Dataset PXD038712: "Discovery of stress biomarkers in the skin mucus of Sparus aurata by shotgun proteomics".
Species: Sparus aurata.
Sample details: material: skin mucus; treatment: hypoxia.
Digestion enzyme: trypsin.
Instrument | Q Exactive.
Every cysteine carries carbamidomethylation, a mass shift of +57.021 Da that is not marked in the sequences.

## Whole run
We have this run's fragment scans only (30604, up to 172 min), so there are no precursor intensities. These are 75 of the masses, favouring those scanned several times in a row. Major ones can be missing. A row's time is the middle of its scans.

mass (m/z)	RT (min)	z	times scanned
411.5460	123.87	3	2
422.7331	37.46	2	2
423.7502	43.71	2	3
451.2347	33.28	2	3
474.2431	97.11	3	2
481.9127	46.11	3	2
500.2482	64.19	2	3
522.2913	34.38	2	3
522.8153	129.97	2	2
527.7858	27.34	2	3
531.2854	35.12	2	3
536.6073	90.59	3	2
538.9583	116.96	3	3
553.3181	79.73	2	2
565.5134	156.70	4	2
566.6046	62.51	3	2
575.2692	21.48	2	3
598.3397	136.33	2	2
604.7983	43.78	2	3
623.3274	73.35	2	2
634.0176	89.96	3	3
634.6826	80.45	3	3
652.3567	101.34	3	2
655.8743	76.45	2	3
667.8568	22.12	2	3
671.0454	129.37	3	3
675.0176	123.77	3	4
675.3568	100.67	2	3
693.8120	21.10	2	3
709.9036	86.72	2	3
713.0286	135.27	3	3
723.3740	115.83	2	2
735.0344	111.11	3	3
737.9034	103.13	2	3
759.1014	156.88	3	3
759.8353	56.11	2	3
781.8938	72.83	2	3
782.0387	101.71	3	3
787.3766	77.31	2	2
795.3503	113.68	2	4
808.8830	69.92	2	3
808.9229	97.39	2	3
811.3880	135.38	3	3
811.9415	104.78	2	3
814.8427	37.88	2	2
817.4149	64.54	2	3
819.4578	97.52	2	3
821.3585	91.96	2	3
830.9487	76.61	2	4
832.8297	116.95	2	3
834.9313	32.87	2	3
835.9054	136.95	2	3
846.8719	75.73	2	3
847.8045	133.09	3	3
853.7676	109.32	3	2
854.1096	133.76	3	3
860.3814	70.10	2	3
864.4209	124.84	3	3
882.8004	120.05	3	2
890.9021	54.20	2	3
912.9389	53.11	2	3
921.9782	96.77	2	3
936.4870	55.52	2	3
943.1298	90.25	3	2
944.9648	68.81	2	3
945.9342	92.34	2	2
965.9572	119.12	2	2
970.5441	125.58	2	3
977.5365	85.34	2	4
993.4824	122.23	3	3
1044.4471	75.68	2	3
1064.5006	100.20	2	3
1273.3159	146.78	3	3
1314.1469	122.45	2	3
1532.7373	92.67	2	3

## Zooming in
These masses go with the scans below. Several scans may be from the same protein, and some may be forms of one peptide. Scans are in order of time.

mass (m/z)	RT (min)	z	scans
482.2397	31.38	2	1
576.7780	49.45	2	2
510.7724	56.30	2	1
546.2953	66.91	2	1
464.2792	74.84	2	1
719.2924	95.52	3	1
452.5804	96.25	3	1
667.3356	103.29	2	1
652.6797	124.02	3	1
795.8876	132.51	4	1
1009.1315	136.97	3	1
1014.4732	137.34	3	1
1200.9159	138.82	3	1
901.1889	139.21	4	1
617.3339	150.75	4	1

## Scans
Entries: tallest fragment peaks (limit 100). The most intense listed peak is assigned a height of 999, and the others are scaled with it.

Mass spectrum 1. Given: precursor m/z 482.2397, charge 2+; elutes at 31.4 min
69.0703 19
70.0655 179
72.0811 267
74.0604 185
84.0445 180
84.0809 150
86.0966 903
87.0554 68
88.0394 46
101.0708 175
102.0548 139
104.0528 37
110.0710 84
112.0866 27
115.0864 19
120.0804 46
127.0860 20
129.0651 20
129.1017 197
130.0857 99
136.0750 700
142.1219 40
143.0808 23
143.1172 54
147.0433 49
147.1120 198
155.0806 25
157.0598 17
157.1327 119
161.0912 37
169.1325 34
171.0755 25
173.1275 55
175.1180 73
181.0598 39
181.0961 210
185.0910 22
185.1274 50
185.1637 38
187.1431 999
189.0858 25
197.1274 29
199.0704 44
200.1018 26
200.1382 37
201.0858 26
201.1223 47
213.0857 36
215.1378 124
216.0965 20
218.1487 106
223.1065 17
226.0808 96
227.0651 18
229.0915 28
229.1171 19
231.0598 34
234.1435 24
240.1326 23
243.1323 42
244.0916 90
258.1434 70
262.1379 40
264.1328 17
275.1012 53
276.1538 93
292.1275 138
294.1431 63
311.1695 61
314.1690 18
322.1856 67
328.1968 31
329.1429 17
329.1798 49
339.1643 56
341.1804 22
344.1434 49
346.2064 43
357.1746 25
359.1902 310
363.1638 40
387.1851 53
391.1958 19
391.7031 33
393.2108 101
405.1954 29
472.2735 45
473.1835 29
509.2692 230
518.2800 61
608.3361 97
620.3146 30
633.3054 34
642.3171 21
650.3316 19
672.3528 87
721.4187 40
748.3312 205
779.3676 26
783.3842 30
Potential peptides:
- YQAEIPDK (90%)
- TIDDLEEK isolated at M+1 (5%)
Ion assignments (best match):
70.0655 immonium P
84.0445 immonium E-H2O
84.0809 immonium K-NH3
86.0966 immonium L/I
88.0394 immonium D
101.0708 immonium Q
102.0548 immonium E
129.1017 y(1)-H2O
130.0857 y(1)-NH3
136.0750 immonium Y
147.1120 y(1)
262.1379 y(2)
264.1328 a(2)
275.1012 b(2)-NH3
292.1275 b(2)
314.1690 internal AEI
329.1429 internal QAE
341.1804 y(3)-H2O
359.1902 y(3)
363.1638 b(3)
391.7031 y(7)-H2O^2
472.2735 y(4)
672.3528 y(6)
783.3842 y(7)-NH3
Likely also present: ENLVYQAK/2 at m/z 482.76, with y(2) 218.1487, b(2) 244.0916, y(3) 346.2064, b(3) 357.1746, y(4) 509.2692, y(5) 608.3361, y(6) 721.4187

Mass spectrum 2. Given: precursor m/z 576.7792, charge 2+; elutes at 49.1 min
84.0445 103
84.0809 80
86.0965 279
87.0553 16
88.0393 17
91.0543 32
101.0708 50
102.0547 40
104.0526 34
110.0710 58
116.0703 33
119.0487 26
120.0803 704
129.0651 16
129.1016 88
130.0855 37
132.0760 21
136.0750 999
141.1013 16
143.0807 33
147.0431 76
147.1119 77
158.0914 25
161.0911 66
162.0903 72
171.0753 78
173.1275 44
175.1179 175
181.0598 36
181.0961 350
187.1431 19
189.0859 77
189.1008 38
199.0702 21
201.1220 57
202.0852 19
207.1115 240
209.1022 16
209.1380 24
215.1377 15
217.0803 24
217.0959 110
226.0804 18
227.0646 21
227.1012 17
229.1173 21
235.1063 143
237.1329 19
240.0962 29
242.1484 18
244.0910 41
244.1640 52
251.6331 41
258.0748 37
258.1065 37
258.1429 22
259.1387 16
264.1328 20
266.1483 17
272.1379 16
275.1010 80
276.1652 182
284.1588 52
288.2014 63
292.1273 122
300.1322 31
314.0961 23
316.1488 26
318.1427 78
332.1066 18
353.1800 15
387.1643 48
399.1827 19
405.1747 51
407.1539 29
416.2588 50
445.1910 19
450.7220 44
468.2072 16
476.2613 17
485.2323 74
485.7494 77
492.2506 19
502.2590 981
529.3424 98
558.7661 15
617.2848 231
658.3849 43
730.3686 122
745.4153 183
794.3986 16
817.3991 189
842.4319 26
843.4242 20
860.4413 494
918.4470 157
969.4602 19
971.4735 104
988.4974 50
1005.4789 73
Potential peptides:
- FSTSIDPETR (99%)
Ion assignments:
84.0445 immonium E-H2O
86.0965 immonium L/I
88.0393 immonium D
102.0547 immonium E
120.0803 immonium F
158.0914 y(1)-NH3
161.0911 internal ST-CO
171.0753 internal ST-H2O
173.1275 internal SI-CO
175.1179 y(1)
189.0859 internal ST
201.1220 internal SI
207.1115 a(2)
217.0959 b(2)-H2O
227.1012 internal PE
229.1173 internal ID
235.1063 b(2)
259.1387 y(2)-NH3
276.1652 y(2)
316.1488 internal SID
318.1427 b(3)-H2O
405.1747 b(4)-H2O
450.7220 y(8)-H2O^2
485.2323 y(4)-NH3
502.2590 y(4)
617.2848 y(5)
730.3686 y(6)
817.3991 y(7)
918.4470 y(8)
1005.4789 y(9)
Likely also present: YQDSELQLR/2 at m/z 576.29, with y(2) 288.2014, b(2) 292.1273, b(3) 407.1539, y(3) 416.2588, y(4) 529.3424, y(5) 658.3849, y(6) 745.4153, y(7) 860.4413, y(8) 988.4974

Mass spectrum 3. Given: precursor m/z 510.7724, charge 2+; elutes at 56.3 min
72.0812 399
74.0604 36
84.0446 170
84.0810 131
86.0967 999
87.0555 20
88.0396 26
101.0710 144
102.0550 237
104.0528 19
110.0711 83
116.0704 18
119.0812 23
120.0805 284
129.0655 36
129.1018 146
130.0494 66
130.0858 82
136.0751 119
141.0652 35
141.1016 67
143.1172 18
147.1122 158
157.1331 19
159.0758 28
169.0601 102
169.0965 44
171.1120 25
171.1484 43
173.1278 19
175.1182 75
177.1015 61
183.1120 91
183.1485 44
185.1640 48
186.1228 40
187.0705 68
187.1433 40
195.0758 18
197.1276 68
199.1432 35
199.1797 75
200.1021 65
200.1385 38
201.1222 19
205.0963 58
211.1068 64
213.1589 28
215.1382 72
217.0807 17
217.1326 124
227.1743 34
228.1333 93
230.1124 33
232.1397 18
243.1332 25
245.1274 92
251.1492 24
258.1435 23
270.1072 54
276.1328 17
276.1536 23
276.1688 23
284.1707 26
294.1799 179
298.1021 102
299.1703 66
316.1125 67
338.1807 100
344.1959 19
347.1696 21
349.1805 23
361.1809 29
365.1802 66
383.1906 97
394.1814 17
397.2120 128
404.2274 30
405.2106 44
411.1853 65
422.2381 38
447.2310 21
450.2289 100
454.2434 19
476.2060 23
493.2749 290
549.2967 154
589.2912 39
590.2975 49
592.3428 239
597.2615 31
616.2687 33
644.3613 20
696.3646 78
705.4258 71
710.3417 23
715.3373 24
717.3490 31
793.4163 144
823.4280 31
Potential peptides:
- EGEIVAQFK (99%)
Ion assignments:
72.0812 immonium V
84.0446 immonium E-H2O
84.0810 immonium K-NH3
86.0967 immonium L/I
101.0710 immonium Q
102.0550 a(1)
120.0805 immonium F
129.1018 y(1)-H2O
130.0858 y(1)-NH3
143.1172 internal VA-CO
147.1122 y(1)
159.0758 a(2)
169.0601 b(2)-H2O
171.1120 internal VA
185.1640 internal IV-CO
187.0705 b(2)
200.1021 internal AQ
213.1589 internal IV
215.1382 internal EI-CO
243.1332 internal EI
276.1328 internal QF
276.1688 y(2)-H2O
294.1799 y(2)
298.1021 b(3)-H2O
299.1703 internal VAQ
316.1125 b(3)
347.1696 internal AQF
404.2274 y(3)-H2O
405.2106 y(3)-NH3
411.1853 b(4)-H2O
422.2381 y(3)
493.2749 y(4)
592.3428 y(5)
705.4258 y(6)

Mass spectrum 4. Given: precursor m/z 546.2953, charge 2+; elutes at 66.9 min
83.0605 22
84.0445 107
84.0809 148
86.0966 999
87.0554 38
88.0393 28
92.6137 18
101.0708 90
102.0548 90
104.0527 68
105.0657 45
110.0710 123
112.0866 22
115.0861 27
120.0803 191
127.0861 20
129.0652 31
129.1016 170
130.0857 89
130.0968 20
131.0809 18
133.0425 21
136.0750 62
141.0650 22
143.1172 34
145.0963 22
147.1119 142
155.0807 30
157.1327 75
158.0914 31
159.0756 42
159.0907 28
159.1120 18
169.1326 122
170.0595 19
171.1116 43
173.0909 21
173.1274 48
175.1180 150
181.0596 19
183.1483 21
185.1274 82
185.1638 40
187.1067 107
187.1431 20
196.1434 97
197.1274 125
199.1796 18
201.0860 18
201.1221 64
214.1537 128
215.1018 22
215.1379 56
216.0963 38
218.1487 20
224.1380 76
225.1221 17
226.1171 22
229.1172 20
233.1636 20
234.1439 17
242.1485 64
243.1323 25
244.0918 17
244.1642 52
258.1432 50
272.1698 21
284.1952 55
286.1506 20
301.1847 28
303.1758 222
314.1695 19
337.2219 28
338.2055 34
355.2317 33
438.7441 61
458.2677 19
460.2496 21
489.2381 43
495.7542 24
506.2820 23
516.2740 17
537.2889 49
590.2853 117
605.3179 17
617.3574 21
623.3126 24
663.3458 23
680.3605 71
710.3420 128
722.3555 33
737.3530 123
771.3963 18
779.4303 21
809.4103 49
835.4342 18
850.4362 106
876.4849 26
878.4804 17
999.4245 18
Potential peptides:
- QLLFTADQR (99%)
Ion assignments:
84.0445 immonium Q-NH3
86.0966 immonium L/I
88.0393 immonium D
101.0708 a(1)
112.0866 immonium R-NH3
120.0803 immonium F
145.0963 internal TA-CO
155.0807 internal TA-H2O
158.0914 y(1)-NH3
173.0909 internal TA
175.1180 y(1)
214.1537 a(2)
216.0963 internal DQ-CO
224.1380 b(2)-H2O
225.1221 b(2)-NH3
242.1485 b(2)
244.0918 internal DQ
286.1506 y(2)-NH3
303.1758 y(2)
337.2219 b(3)-H2O
338.2055 b(3)-NH3
355.2317 b(3)
489.2381 y(4)
537.2889 p-H2O^2
590.2853 y(5)
737.3530 y(6)
771.3963 b(7)-H2O
850.4362 y(7)

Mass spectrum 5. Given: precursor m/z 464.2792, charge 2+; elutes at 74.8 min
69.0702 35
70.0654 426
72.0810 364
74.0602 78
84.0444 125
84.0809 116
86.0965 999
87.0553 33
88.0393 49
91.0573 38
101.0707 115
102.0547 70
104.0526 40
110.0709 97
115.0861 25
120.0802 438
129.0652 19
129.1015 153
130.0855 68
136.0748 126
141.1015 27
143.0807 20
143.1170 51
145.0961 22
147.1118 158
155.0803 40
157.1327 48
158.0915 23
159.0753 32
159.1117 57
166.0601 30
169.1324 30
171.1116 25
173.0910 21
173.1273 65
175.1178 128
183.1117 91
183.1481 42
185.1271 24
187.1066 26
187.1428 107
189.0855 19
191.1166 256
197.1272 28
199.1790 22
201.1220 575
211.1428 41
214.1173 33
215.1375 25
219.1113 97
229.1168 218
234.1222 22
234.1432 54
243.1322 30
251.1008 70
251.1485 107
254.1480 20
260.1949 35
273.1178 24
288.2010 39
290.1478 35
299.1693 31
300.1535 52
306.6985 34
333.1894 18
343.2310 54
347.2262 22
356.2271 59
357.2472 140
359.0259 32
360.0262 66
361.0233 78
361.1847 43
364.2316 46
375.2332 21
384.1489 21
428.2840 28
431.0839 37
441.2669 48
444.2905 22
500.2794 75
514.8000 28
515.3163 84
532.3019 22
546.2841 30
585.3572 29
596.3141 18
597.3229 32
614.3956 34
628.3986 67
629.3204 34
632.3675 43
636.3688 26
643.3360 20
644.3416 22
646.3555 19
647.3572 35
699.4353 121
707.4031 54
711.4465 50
Potential peptides:
- DLAISAPLK (99%)
Ion assignments:
70.0654 immonium P
84.0809 immonium K-NH3
86.0965 immonium L/I
88.0393 a(1)
129.1015 y(1)-H2O
130.0855 y(1)-NH3
147.1118 y(1)
201.1220 a(2)
229.1168 b(2)
260.1949 y(2)
300.1535 b(3)
357.2472 y(3)
428.2840 y(4)
515.3163 y(5)
628.3986 y(6)
699.4353 y(7)

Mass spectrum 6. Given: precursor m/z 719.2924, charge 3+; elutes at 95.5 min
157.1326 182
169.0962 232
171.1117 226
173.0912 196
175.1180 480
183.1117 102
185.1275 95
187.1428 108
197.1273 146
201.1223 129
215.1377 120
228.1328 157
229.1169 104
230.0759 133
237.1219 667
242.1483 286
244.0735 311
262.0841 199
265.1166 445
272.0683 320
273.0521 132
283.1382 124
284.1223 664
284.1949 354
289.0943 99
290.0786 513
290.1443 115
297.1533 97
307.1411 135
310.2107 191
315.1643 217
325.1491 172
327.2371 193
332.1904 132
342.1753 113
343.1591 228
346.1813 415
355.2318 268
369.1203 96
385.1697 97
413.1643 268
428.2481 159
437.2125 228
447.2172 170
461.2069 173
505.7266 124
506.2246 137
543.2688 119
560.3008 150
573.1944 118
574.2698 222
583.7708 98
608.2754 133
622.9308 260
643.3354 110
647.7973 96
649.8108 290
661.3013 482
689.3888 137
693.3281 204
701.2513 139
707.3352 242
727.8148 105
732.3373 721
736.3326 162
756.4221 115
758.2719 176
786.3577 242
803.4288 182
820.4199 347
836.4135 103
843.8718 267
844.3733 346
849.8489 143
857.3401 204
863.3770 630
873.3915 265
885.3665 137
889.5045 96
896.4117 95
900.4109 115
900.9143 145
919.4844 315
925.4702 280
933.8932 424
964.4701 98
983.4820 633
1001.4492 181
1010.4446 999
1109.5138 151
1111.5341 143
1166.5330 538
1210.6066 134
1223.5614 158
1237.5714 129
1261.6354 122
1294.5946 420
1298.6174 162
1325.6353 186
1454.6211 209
Potential peptides:
- ECPADECGAGVFMASHFDR (99%)
Ion assignments:
175.1180 y(1)
228.1328 internal AGV
262.0841 a(2)
272.0683 b(2)-H2O
284.1223 internal PAD
289.0943 internal CGA
290.0786 b(2)
290.1443 y(2)
369.1203 b(3)-H2O
413.1643 internal PADE
437.2125 y(3)
505.7266 y(8)^2
506.2246 y(8)^2 iso1
573.1944 b(5)
574.2698 y(4)
583.7708 y(10)^2
622.9308 y(17)^3
647.7973 y(12)^2
661.3013 y(5)
727.8148 y(13)^2
732.3373 y(6)
849.8489 y(15)^2
863.3770 y(7)
885.3665 y(16)^2
933.8932 y(17)^2
1010.4446 y(8)
1109.5138 y(9)
1166.5330 y(10)
1237.5714 y(11)
1294.5946 y(12)
1454.6211 y(13)

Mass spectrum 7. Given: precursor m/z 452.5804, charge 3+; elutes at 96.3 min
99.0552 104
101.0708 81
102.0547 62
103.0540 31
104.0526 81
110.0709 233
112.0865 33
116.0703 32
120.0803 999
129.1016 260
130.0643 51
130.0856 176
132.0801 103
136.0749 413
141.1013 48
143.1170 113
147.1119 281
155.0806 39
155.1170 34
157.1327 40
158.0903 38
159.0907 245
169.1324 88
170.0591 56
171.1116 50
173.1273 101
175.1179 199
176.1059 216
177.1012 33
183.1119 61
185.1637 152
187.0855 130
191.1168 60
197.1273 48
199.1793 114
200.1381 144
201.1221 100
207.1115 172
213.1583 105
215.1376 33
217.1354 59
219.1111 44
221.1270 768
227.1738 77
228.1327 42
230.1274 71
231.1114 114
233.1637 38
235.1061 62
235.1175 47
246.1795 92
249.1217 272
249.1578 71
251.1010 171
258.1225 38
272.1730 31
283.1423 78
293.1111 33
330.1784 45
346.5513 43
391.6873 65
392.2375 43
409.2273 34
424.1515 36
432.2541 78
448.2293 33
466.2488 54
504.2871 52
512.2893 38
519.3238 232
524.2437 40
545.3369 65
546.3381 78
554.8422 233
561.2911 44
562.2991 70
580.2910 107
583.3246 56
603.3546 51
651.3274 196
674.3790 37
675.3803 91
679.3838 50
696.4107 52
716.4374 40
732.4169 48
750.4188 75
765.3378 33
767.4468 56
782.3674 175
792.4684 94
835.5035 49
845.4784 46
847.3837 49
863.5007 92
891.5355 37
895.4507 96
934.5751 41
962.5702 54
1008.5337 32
Potential peptides:
- FTVLLMANGPHR (99%)
Ion assignments:
104.0526 immonium M
110.0709 immonium H
112.0865 immonium R-NH3
120.0803 immonium F
158.0903 y(1)-NH3
175.1179 y(1)
221.1270 a(2)
231.1114 b(2)-H2O
249.1217 b(2)
330.1784 b(3)-H2O
391.6873 y(7)^2
409.2273 y(3)
448.2293 y(8)^2
466.2488 y(4)
580.2910 y(5)
651.3274 y(6)
765.3378 y(7)-NH3
782.3674 y(7)
895.4507 y(8)
1008.5337 y(9)

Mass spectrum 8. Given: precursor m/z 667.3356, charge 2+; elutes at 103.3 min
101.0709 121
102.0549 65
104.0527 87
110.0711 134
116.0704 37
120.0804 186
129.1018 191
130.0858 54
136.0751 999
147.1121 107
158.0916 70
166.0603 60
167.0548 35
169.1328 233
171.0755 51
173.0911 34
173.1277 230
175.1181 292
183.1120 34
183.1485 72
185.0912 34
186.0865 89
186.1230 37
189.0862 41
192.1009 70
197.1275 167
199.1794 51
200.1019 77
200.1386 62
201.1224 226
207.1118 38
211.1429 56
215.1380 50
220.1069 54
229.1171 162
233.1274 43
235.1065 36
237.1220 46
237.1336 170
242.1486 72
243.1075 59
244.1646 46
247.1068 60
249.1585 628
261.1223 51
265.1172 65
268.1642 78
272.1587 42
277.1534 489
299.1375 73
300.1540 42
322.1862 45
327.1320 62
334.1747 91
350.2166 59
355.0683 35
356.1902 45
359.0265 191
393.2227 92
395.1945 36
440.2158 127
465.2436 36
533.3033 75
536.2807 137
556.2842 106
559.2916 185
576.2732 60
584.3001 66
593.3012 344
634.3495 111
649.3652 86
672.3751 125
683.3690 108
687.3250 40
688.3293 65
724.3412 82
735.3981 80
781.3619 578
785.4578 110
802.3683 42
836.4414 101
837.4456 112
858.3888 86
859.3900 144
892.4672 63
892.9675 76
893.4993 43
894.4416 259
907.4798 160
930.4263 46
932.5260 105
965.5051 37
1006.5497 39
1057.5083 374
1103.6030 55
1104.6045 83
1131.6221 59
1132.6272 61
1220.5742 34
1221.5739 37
Potential peptides:
- IYYLGMPYASR (99%)
Ion assignments:
104.0527 immonium M
136.0751 immonium Y
158.0916 y(1)-NH3
175.1181 y(1)
249.1585 a(2)
277.1534 b(2)
334.1747 internal YLG
440.2158 b(3)
576.2732 y(5)-NH3
593.3012 y(5)
724.3412 y(6)
781.3619 y(7)
894.4416 y(8)
1057.5083 y(9)
1220.5742 y(10)
1221.5739 y(10) iso1

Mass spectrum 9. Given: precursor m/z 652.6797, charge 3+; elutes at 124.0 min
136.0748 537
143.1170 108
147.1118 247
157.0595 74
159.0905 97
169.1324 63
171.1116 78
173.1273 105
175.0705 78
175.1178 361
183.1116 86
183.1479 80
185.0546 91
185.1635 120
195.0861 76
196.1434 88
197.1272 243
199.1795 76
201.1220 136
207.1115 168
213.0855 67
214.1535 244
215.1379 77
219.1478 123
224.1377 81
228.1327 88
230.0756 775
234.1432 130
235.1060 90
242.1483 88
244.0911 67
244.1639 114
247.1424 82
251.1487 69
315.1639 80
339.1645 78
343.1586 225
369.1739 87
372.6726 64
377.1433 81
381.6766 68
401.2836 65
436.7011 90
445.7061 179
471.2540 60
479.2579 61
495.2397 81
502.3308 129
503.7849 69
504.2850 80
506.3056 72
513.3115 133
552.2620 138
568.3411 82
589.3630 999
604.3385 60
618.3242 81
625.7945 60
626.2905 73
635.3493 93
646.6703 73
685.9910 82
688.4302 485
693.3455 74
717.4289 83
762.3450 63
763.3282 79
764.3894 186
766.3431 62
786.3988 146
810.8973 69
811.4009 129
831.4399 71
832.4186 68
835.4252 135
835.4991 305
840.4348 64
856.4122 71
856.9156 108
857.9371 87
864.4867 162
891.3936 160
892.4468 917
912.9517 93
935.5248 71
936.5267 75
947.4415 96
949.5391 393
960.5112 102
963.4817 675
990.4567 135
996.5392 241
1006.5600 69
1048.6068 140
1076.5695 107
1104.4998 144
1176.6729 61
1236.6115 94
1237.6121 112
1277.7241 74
Potential peptides:
- QLNEGHTQVNFVSTLLR (99%)
Ion assignments:
175.1178 y(1)
214.1535 a(2)
224.1377 b(2)-H2O
242.1483 b(2)
339.1645 b(3)-NH3
381.6766 b(7)-H2O^2
401.2836 y(3)
445.7061 b(8)-H2O^2
495.2397 b(9)-H2O^2
502.3308 y(4)
552.2620 b(10)-H2O^2
589.3630 y(5)
625.7945 b(11)-H2O^2
626.2905 b(11)-NH3^2
646.6703 p-H2O^3
688.4302 y(6)
762.3450 b(7)-H2O
763.3282 b(7)-NH3
835.4991 y(7)
857.9371 y(15)^2
891.3936 b(8)-NH3
949.5391 y(8)
990.4567 b(9)-NH3
1048.6068 y(9)
1104.4998 b(10)-NH3
1176.6729 y(10)

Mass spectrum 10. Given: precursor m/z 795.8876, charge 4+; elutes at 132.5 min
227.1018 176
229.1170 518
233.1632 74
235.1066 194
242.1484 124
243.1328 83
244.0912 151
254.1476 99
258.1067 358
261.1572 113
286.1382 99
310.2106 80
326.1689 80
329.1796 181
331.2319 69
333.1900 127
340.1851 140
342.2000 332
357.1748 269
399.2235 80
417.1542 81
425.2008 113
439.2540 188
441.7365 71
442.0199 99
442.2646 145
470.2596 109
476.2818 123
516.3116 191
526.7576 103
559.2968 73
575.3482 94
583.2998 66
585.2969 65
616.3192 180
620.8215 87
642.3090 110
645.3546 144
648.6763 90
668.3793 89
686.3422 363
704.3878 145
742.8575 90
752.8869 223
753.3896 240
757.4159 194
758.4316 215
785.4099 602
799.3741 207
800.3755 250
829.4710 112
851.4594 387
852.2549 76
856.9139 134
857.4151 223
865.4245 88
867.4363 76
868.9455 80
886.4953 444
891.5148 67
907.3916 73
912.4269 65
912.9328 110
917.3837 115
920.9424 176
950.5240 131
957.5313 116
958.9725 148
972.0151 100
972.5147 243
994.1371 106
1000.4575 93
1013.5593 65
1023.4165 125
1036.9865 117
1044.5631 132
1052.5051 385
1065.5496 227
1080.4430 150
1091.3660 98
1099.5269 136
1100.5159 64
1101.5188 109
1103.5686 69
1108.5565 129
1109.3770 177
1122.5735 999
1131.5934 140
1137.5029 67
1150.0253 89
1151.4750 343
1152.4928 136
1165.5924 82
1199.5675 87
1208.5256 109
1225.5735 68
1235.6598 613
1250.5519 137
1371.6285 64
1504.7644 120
Potential peptides:
- TVVDRDVPPETMQIDEDERPELPWWK (99%)
Ion assignments:
333.1900 y(2)
441.7365 b(8)^2
616.3192 y(4)
620.8215 y(9)^2
686.3422 b(6)
742.8575 y(11)^2
757.4159 a(7)
785.4099 b(7)
799.3741 y(19)^3
800.3755 y(12)^2
856.9139 y(13)^2
857.4151 y(13)^2 iso1
912.4269 y(14)-NH3^2
912.9328 y(14)-NH3^2 iso1
920.9424 y(14)^2
994.1371 y(24)^3
1036.9865 y(16)^2
1108.5565 b(10)
1150.0253 y(18)^2

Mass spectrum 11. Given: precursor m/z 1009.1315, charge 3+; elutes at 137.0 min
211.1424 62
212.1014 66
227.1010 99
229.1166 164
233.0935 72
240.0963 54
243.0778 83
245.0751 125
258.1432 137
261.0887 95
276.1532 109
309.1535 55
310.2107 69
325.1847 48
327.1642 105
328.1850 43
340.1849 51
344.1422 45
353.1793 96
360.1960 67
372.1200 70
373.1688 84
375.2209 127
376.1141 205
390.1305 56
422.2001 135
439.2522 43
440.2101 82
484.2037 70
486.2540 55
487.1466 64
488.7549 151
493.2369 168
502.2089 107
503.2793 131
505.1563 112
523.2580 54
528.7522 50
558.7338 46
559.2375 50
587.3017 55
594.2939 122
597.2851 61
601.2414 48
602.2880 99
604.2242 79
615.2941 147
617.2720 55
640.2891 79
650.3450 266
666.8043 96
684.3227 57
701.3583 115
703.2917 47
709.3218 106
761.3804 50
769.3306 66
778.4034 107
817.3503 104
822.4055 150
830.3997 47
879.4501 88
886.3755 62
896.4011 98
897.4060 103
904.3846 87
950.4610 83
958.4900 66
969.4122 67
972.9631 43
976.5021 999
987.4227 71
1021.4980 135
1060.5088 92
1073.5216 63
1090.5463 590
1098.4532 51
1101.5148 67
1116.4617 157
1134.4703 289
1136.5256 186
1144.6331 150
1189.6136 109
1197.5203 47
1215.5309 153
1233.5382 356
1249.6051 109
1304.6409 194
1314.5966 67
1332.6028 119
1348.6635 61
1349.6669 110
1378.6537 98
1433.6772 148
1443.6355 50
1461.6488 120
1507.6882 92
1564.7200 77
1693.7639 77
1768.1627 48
Potential peptides:
- TGVDELSDSTEVVEMEDVNPTQFQVEK (99%)
Ion assignments:
212.1014 internal NP
229.1166 internal EV
233.0935 internal EM-CO
243.0778 internal EM-H2O
245.0751 internal DE
258.1432 b(3)
261.0887 internal EM
276.1532 y(2)
309.1535 internal PTQ-H2O
327.1642 internal PTQ
328.1850 internal EVV
344.1422 internal VDE
372.1200 internal EME-H2O
373.1688 b(4)
375.2209 y(3)
376.1141 internal MED
390.1305 internal EME
484.2037 b(5)-H2O
486.2540 y(4)-NH3
488.7549 y(8)^2
502.2089 b(5)
503.2793 y(4)
505.1563 internal EMED
587.3017 a(6)
597.2851 b(6)-H2O
602.2880 internal PTQFQ
615.2941 b(6)
650.3450 y(5)
701.3583 internal PTQFQV
761.3804 y(6)-NH3
778.4034 y(6)
817.3503 b(8)
879.4501 y(7)
886.3755 b(9)-H2O
904.3846 b(9)
958.4900 y(8)-H2O
976.5021 y(8)
987.4227 b(10)-H2O
1073.5216 y(9)-NH3
1090.5463 y(9)
1116.4617 b(11)-H2O
1134.4703 b(11)
1189.6136 y(10)
1197.5203 y(21)-NH3^2
1215.5309 b(12)-H2O
1233.5382 b(12)
1304.6409 y(11)
1314.5966 b(13)-H2O
1332.6028 b(13)
1433.6772 y(12)
1443.6355 b(14)-H2O
1461.6488 b(14)
1564.7200 y(13)
1693.7639 y(14)

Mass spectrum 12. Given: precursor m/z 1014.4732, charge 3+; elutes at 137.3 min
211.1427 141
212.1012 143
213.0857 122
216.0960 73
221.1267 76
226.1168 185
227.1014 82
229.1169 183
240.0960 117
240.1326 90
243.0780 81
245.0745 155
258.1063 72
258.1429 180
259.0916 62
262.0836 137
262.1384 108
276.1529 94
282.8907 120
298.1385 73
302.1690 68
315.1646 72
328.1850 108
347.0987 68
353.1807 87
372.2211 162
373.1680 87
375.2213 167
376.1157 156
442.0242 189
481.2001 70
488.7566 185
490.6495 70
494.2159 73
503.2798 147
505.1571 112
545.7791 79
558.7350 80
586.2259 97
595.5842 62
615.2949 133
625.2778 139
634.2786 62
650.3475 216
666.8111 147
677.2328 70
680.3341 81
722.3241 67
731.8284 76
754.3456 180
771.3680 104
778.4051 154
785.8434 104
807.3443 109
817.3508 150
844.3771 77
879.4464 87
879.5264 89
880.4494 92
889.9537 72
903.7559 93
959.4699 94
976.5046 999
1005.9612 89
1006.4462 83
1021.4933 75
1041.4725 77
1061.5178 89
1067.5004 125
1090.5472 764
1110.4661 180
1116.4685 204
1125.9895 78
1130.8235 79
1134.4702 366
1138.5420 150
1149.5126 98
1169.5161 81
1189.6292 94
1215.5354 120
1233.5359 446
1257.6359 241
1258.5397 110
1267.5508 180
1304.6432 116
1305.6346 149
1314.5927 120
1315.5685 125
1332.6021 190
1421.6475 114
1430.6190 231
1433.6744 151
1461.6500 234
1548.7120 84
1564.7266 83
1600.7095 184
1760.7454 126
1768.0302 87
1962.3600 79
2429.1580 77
Compared with scan 11, this peptide measures about 16.03 Da heavier. Shared peaks include scan 11's y(6), y(7), y(8), y(8)^2, y(9), y(10), y(11) and y(12).
Potential peptides:
- TGVDELSDSTEVVEM[Oxidation]EDVNPTQFQVEK (90%)
Ion assignments:
212.1012 internal NP
229.1169 internal EV
240.1326 b(3)-H2O
245.0745 internal DE
258.1429 b(3)
276.1529 y(2)
328.1850 internal EVV
373.1680 b(4)
375.2213 y(3)
488.7566 y(8)^2
503.2798 y(4)
545.7791 y(9)^2
615.2949 b(6)
650.3475 y(5)
778.4051 y(6)
817.3508 b(8)
879.4464 y(7)
880.4494 y(7) iso1
959.4699 y(8)-NH3
976.5046 y(8)
1090.5472 y(9)
1116.4685 b(11)-H2O
1134.4702 b(11)
1189.6292 y(10)
1215.5354 b(12)-H2O
1233.5359 b(12)
1304.6432 y(11)
1314.5927 b(13)-H2O
1332.6021 b(13)
1433.6744 y(12)
1461.6500 b(14)

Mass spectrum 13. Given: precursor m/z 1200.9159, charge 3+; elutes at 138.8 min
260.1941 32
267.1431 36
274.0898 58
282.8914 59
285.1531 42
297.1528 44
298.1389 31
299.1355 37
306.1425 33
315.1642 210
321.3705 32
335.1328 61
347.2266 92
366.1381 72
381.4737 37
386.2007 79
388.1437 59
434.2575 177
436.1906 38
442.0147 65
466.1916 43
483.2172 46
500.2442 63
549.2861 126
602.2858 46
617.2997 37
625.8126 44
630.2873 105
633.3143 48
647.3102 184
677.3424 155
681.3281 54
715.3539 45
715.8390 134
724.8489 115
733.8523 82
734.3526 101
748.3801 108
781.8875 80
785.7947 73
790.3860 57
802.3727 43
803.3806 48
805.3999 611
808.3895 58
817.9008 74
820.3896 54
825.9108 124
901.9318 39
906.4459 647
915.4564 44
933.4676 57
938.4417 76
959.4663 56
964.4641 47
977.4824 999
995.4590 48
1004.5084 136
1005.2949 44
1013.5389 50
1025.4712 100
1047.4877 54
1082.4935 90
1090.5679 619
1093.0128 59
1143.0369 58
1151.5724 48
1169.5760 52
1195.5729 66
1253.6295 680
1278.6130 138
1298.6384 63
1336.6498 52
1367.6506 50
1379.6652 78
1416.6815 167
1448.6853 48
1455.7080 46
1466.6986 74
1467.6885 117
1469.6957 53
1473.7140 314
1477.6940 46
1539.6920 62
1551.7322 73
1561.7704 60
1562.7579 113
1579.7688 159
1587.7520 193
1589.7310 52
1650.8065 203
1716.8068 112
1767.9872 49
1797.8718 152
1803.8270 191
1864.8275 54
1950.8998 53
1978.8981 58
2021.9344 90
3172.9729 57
Potential peptides:
- TNVANFPGHSGPVTSIAFSENGYYLATGAQDSSLK (99%)
Ion assignments:
260.1941 y(2)
285.1531 internal NVA
297.1528 b(3)-H2O
298.1389 b(3)-NH3
306.1425 internal AFS
315.1642 b(3)
335.1328 internal NGY
347.2266 y(3)
386.2007 b(4)
388.1437 internal SENG
434.2575 y(4)
436.1906 internal PGHSG
483.2172 b(5)-NH3
500.2442 b(5)
549.2861 y(5)
630.2873 b(6)-NH3
647.3102 b(6)
677.3424 y(6)
681.3281 b(14)-H2O^2
724.8489 b(15)-H2O^2
733.8523 b(15)^2
734.3526 b(15)^2 iso1
748.3801 y(7)
790.3860 b(16)^2
805.3999 y(8)
825.9108 b(17)^2
906.4459 y(9)
938.4417 b(9)
959.4663 y(10)-H2O
977.4824 y(10)
1025.4712 b(10)
1082.4935 b(11)
1090.5679 y(11)
1093.0128 b(22)^2
1253.6295 y(12)
1278.6130 b(13)
1379.6652 b(14)
1416.6815 y(13)
1448.6853 b(15)-H2O
1455.7080 y(14)-H2O
1466.6986 b(15)
1473.7140 y(14)
1477.6940 y(29)^2
1561.7704 b(16)-H2O
1562.7579 b(16)-NH3
1579.7688 b(16)
1587.7520 y(15)
1650.8065 b(17)
1716.8068 y(16)
1797.8718 b(18)
1803.8270 y(17)
1950.8998 y(18)
2021.9344 y(19)

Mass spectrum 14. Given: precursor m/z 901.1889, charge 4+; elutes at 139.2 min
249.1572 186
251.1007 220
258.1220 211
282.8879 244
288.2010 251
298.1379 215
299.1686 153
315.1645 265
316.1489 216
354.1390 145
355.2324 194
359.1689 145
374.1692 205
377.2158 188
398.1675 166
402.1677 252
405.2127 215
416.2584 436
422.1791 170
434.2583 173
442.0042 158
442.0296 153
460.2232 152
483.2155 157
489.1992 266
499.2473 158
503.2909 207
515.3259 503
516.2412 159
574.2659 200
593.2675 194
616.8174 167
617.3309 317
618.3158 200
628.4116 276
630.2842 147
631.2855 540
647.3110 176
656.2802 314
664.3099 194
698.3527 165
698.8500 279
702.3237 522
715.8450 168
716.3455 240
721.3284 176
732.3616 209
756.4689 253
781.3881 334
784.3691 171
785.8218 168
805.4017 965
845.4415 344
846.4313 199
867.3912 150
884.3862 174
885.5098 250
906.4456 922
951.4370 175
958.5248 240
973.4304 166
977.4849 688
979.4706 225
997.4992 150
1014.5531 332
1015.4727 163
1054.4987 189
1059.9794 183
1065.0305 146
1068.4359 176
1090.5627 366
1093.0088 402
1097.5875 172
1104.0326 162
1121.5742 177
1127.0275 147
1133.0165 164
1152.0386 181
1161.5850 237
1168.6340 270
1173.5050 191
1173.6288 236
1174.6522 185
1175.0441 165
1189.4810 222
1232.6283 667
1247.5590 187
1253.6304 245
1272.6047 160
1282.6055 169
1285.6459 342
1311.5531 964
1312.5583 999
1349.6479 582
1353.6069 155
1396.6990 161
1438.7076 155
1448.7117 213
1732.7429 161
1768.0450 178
Potential peptides:
- TNVANFPGHSGPVTSIAFSENGYYLATGAQDSSLK isolated at M+1 (85%)
- TNVANFPGHSGPVTSIAFSEN[Deamidated]GYYLATGAQDSSLK (5%)
Ion assignments (best match):
298.1379 b(3)-NH3
315.1645 b(3)
359.1689 internal NFP
434.2583 y(4)
483.2155 b(5)-NH3
618.3158 y(12)-H2O^2
630.2842 b(6)-NH3
631.2855 b(6)-NH3 iso1
647.3110 b(6)
781.3881 b(16)-H2O^2
805.4017 y(8)
906.4456 y(9)
977.4849 y(10)
1090.5627 y(11)
1093.0088 b(22)^2
1247.5590 b(24)-NH3^2
1253.6304 y(12)

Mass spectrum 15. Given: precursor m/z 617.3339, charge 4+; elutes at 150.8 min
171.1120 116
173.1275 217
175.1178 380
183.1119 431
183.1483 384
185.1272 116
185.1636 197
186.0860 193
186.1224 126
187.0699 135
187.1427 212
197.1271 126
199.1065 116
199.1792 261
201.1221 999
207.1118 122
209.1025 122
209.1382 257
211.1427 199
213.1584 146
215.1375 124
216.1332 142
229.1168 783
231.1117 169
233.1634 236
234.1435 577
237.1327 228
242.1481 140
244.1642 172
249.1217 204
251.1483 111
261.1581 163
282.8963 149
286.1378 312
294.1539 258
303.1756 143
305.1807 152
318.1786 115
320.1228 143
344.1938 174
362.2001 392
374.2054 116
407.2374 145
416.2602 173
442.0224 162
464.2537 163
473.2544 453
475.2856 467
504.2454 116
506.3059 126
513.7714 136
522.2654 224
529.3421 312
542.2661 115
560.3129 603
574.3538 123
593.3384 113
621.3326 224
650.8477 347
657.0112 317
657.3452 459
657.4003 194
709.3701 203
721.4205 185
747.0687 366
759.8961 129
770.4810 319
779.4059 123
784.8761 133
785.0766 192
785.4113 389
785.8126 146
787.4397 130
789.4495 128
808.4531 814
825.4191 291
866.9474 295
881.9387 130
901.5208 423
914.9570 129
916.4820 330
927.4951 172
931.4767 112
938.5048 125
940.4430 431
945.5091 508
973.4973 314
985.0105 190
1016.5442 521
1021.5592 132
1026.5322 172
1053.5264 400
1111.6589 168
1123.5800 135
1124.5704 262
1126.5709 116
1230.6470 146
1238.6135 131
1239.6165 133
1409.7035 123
Potential peptides:
- IDLGVHVDGFIANVAHSFVIGASK (99%)
Ion assignments:
201.1221 a(2)
216.1332 y(2)-H2O
229.1168 b(2)
234.1435 y(2)
242.1481 internal IGA
286.1378 internal DLG
294.1539 internal GVH
305.1807 y(3)
318.1786 b(6)^2
320.1228 internal DGF
344.1938 y(4)-H2O
362.2001 y(4)
407.2374 internal LGVH
464.2537 y(9)-H2O^2
473.2544 y(9)^2
475.2856 y(5)
574.3538 y(6)
650.8477 y(13)^2
657.0112 y(19)^3
657.3452 y(19)^3 iso1
721.4205 y(7)
785.0766 y(23)^3
785.4113 y(23)^3 iso1
808.4531 y(8)
866.9474 y(17)^2
916.4820 y(18)^2
927.4951 y(9)-H2O
945.5091 y(9)
985.0105 y(19)^2
1016.5442 y(10)
1053.5264 b(10)

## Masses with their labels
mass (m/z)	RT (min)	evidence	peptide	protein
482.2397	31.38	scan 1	YQAEIPDK	MTA2
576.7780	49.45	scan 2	FSTSIDPETR	trypsin (A0A671UGD5)
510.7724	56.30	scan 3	EGEIVAQFK	PA2G4
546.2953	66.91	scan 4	QLLFTADQR	ALDOC
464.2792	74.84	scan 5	DLAISAPLK	MTA2
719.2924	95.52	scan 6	ECPADECGAGVFMASHFDR	rps27a
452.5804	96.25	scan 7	FTVLLMANGPHR	PA2G4
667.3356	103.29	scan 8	IYYLGMPYASR	DPP9
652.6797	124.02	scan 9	QLNEGHTQVNFVSTLLR	IPO7
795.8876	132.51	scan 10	TVVDRDVPPETMQIDEDERPELPWWK	IPO7
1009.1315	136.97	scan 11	TGVDELSDSTEVVEMEDVNPTQFQVEK	DPP9
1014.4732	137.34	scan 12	TGVDELSDSTEVVEM[Oxidation]EDVNPTQFQVEK	DPP9
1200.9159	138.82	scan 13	TNVANFPGHSGPVTSIAFSENGYYLATGAQDSSLK	PRPF19
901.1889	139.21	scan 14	TNVANFPGHSGPVTSIAFSENGYYLATGAQDSSLK isolated at M+1	PRPF19
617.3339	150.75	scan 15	IDLGVHVDGFIANVAHSFVIGASK	PA2G4

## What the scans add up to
- Scans 1 and 5: 2 peptides of Metastasis associated 1 family, member 2 (MTA2, A0A671XI21). These scans cover residues 153-160 and 524-532 of its 663 residues.
- Scans 3, 7 and 15: 3 peptides of Proliferation-associated 2G4, a (PA2G4, A0A671WCM6). These scans cover residues 106-129 and 310-330 of its 391 residues.
- Scans 8, 11 and 12: 2 peptides of dipeptidyl-peptidase IV (DPP9, A0A671VDL2). These scans cover residues 68-94 and 137-147 of its 932 residues.
- Scans 9 and 10: 2 peptides of Importin 7 (IPO7, A0A671WA35). These scans cover residues 25-41 and 234-259 of its 1051 residues.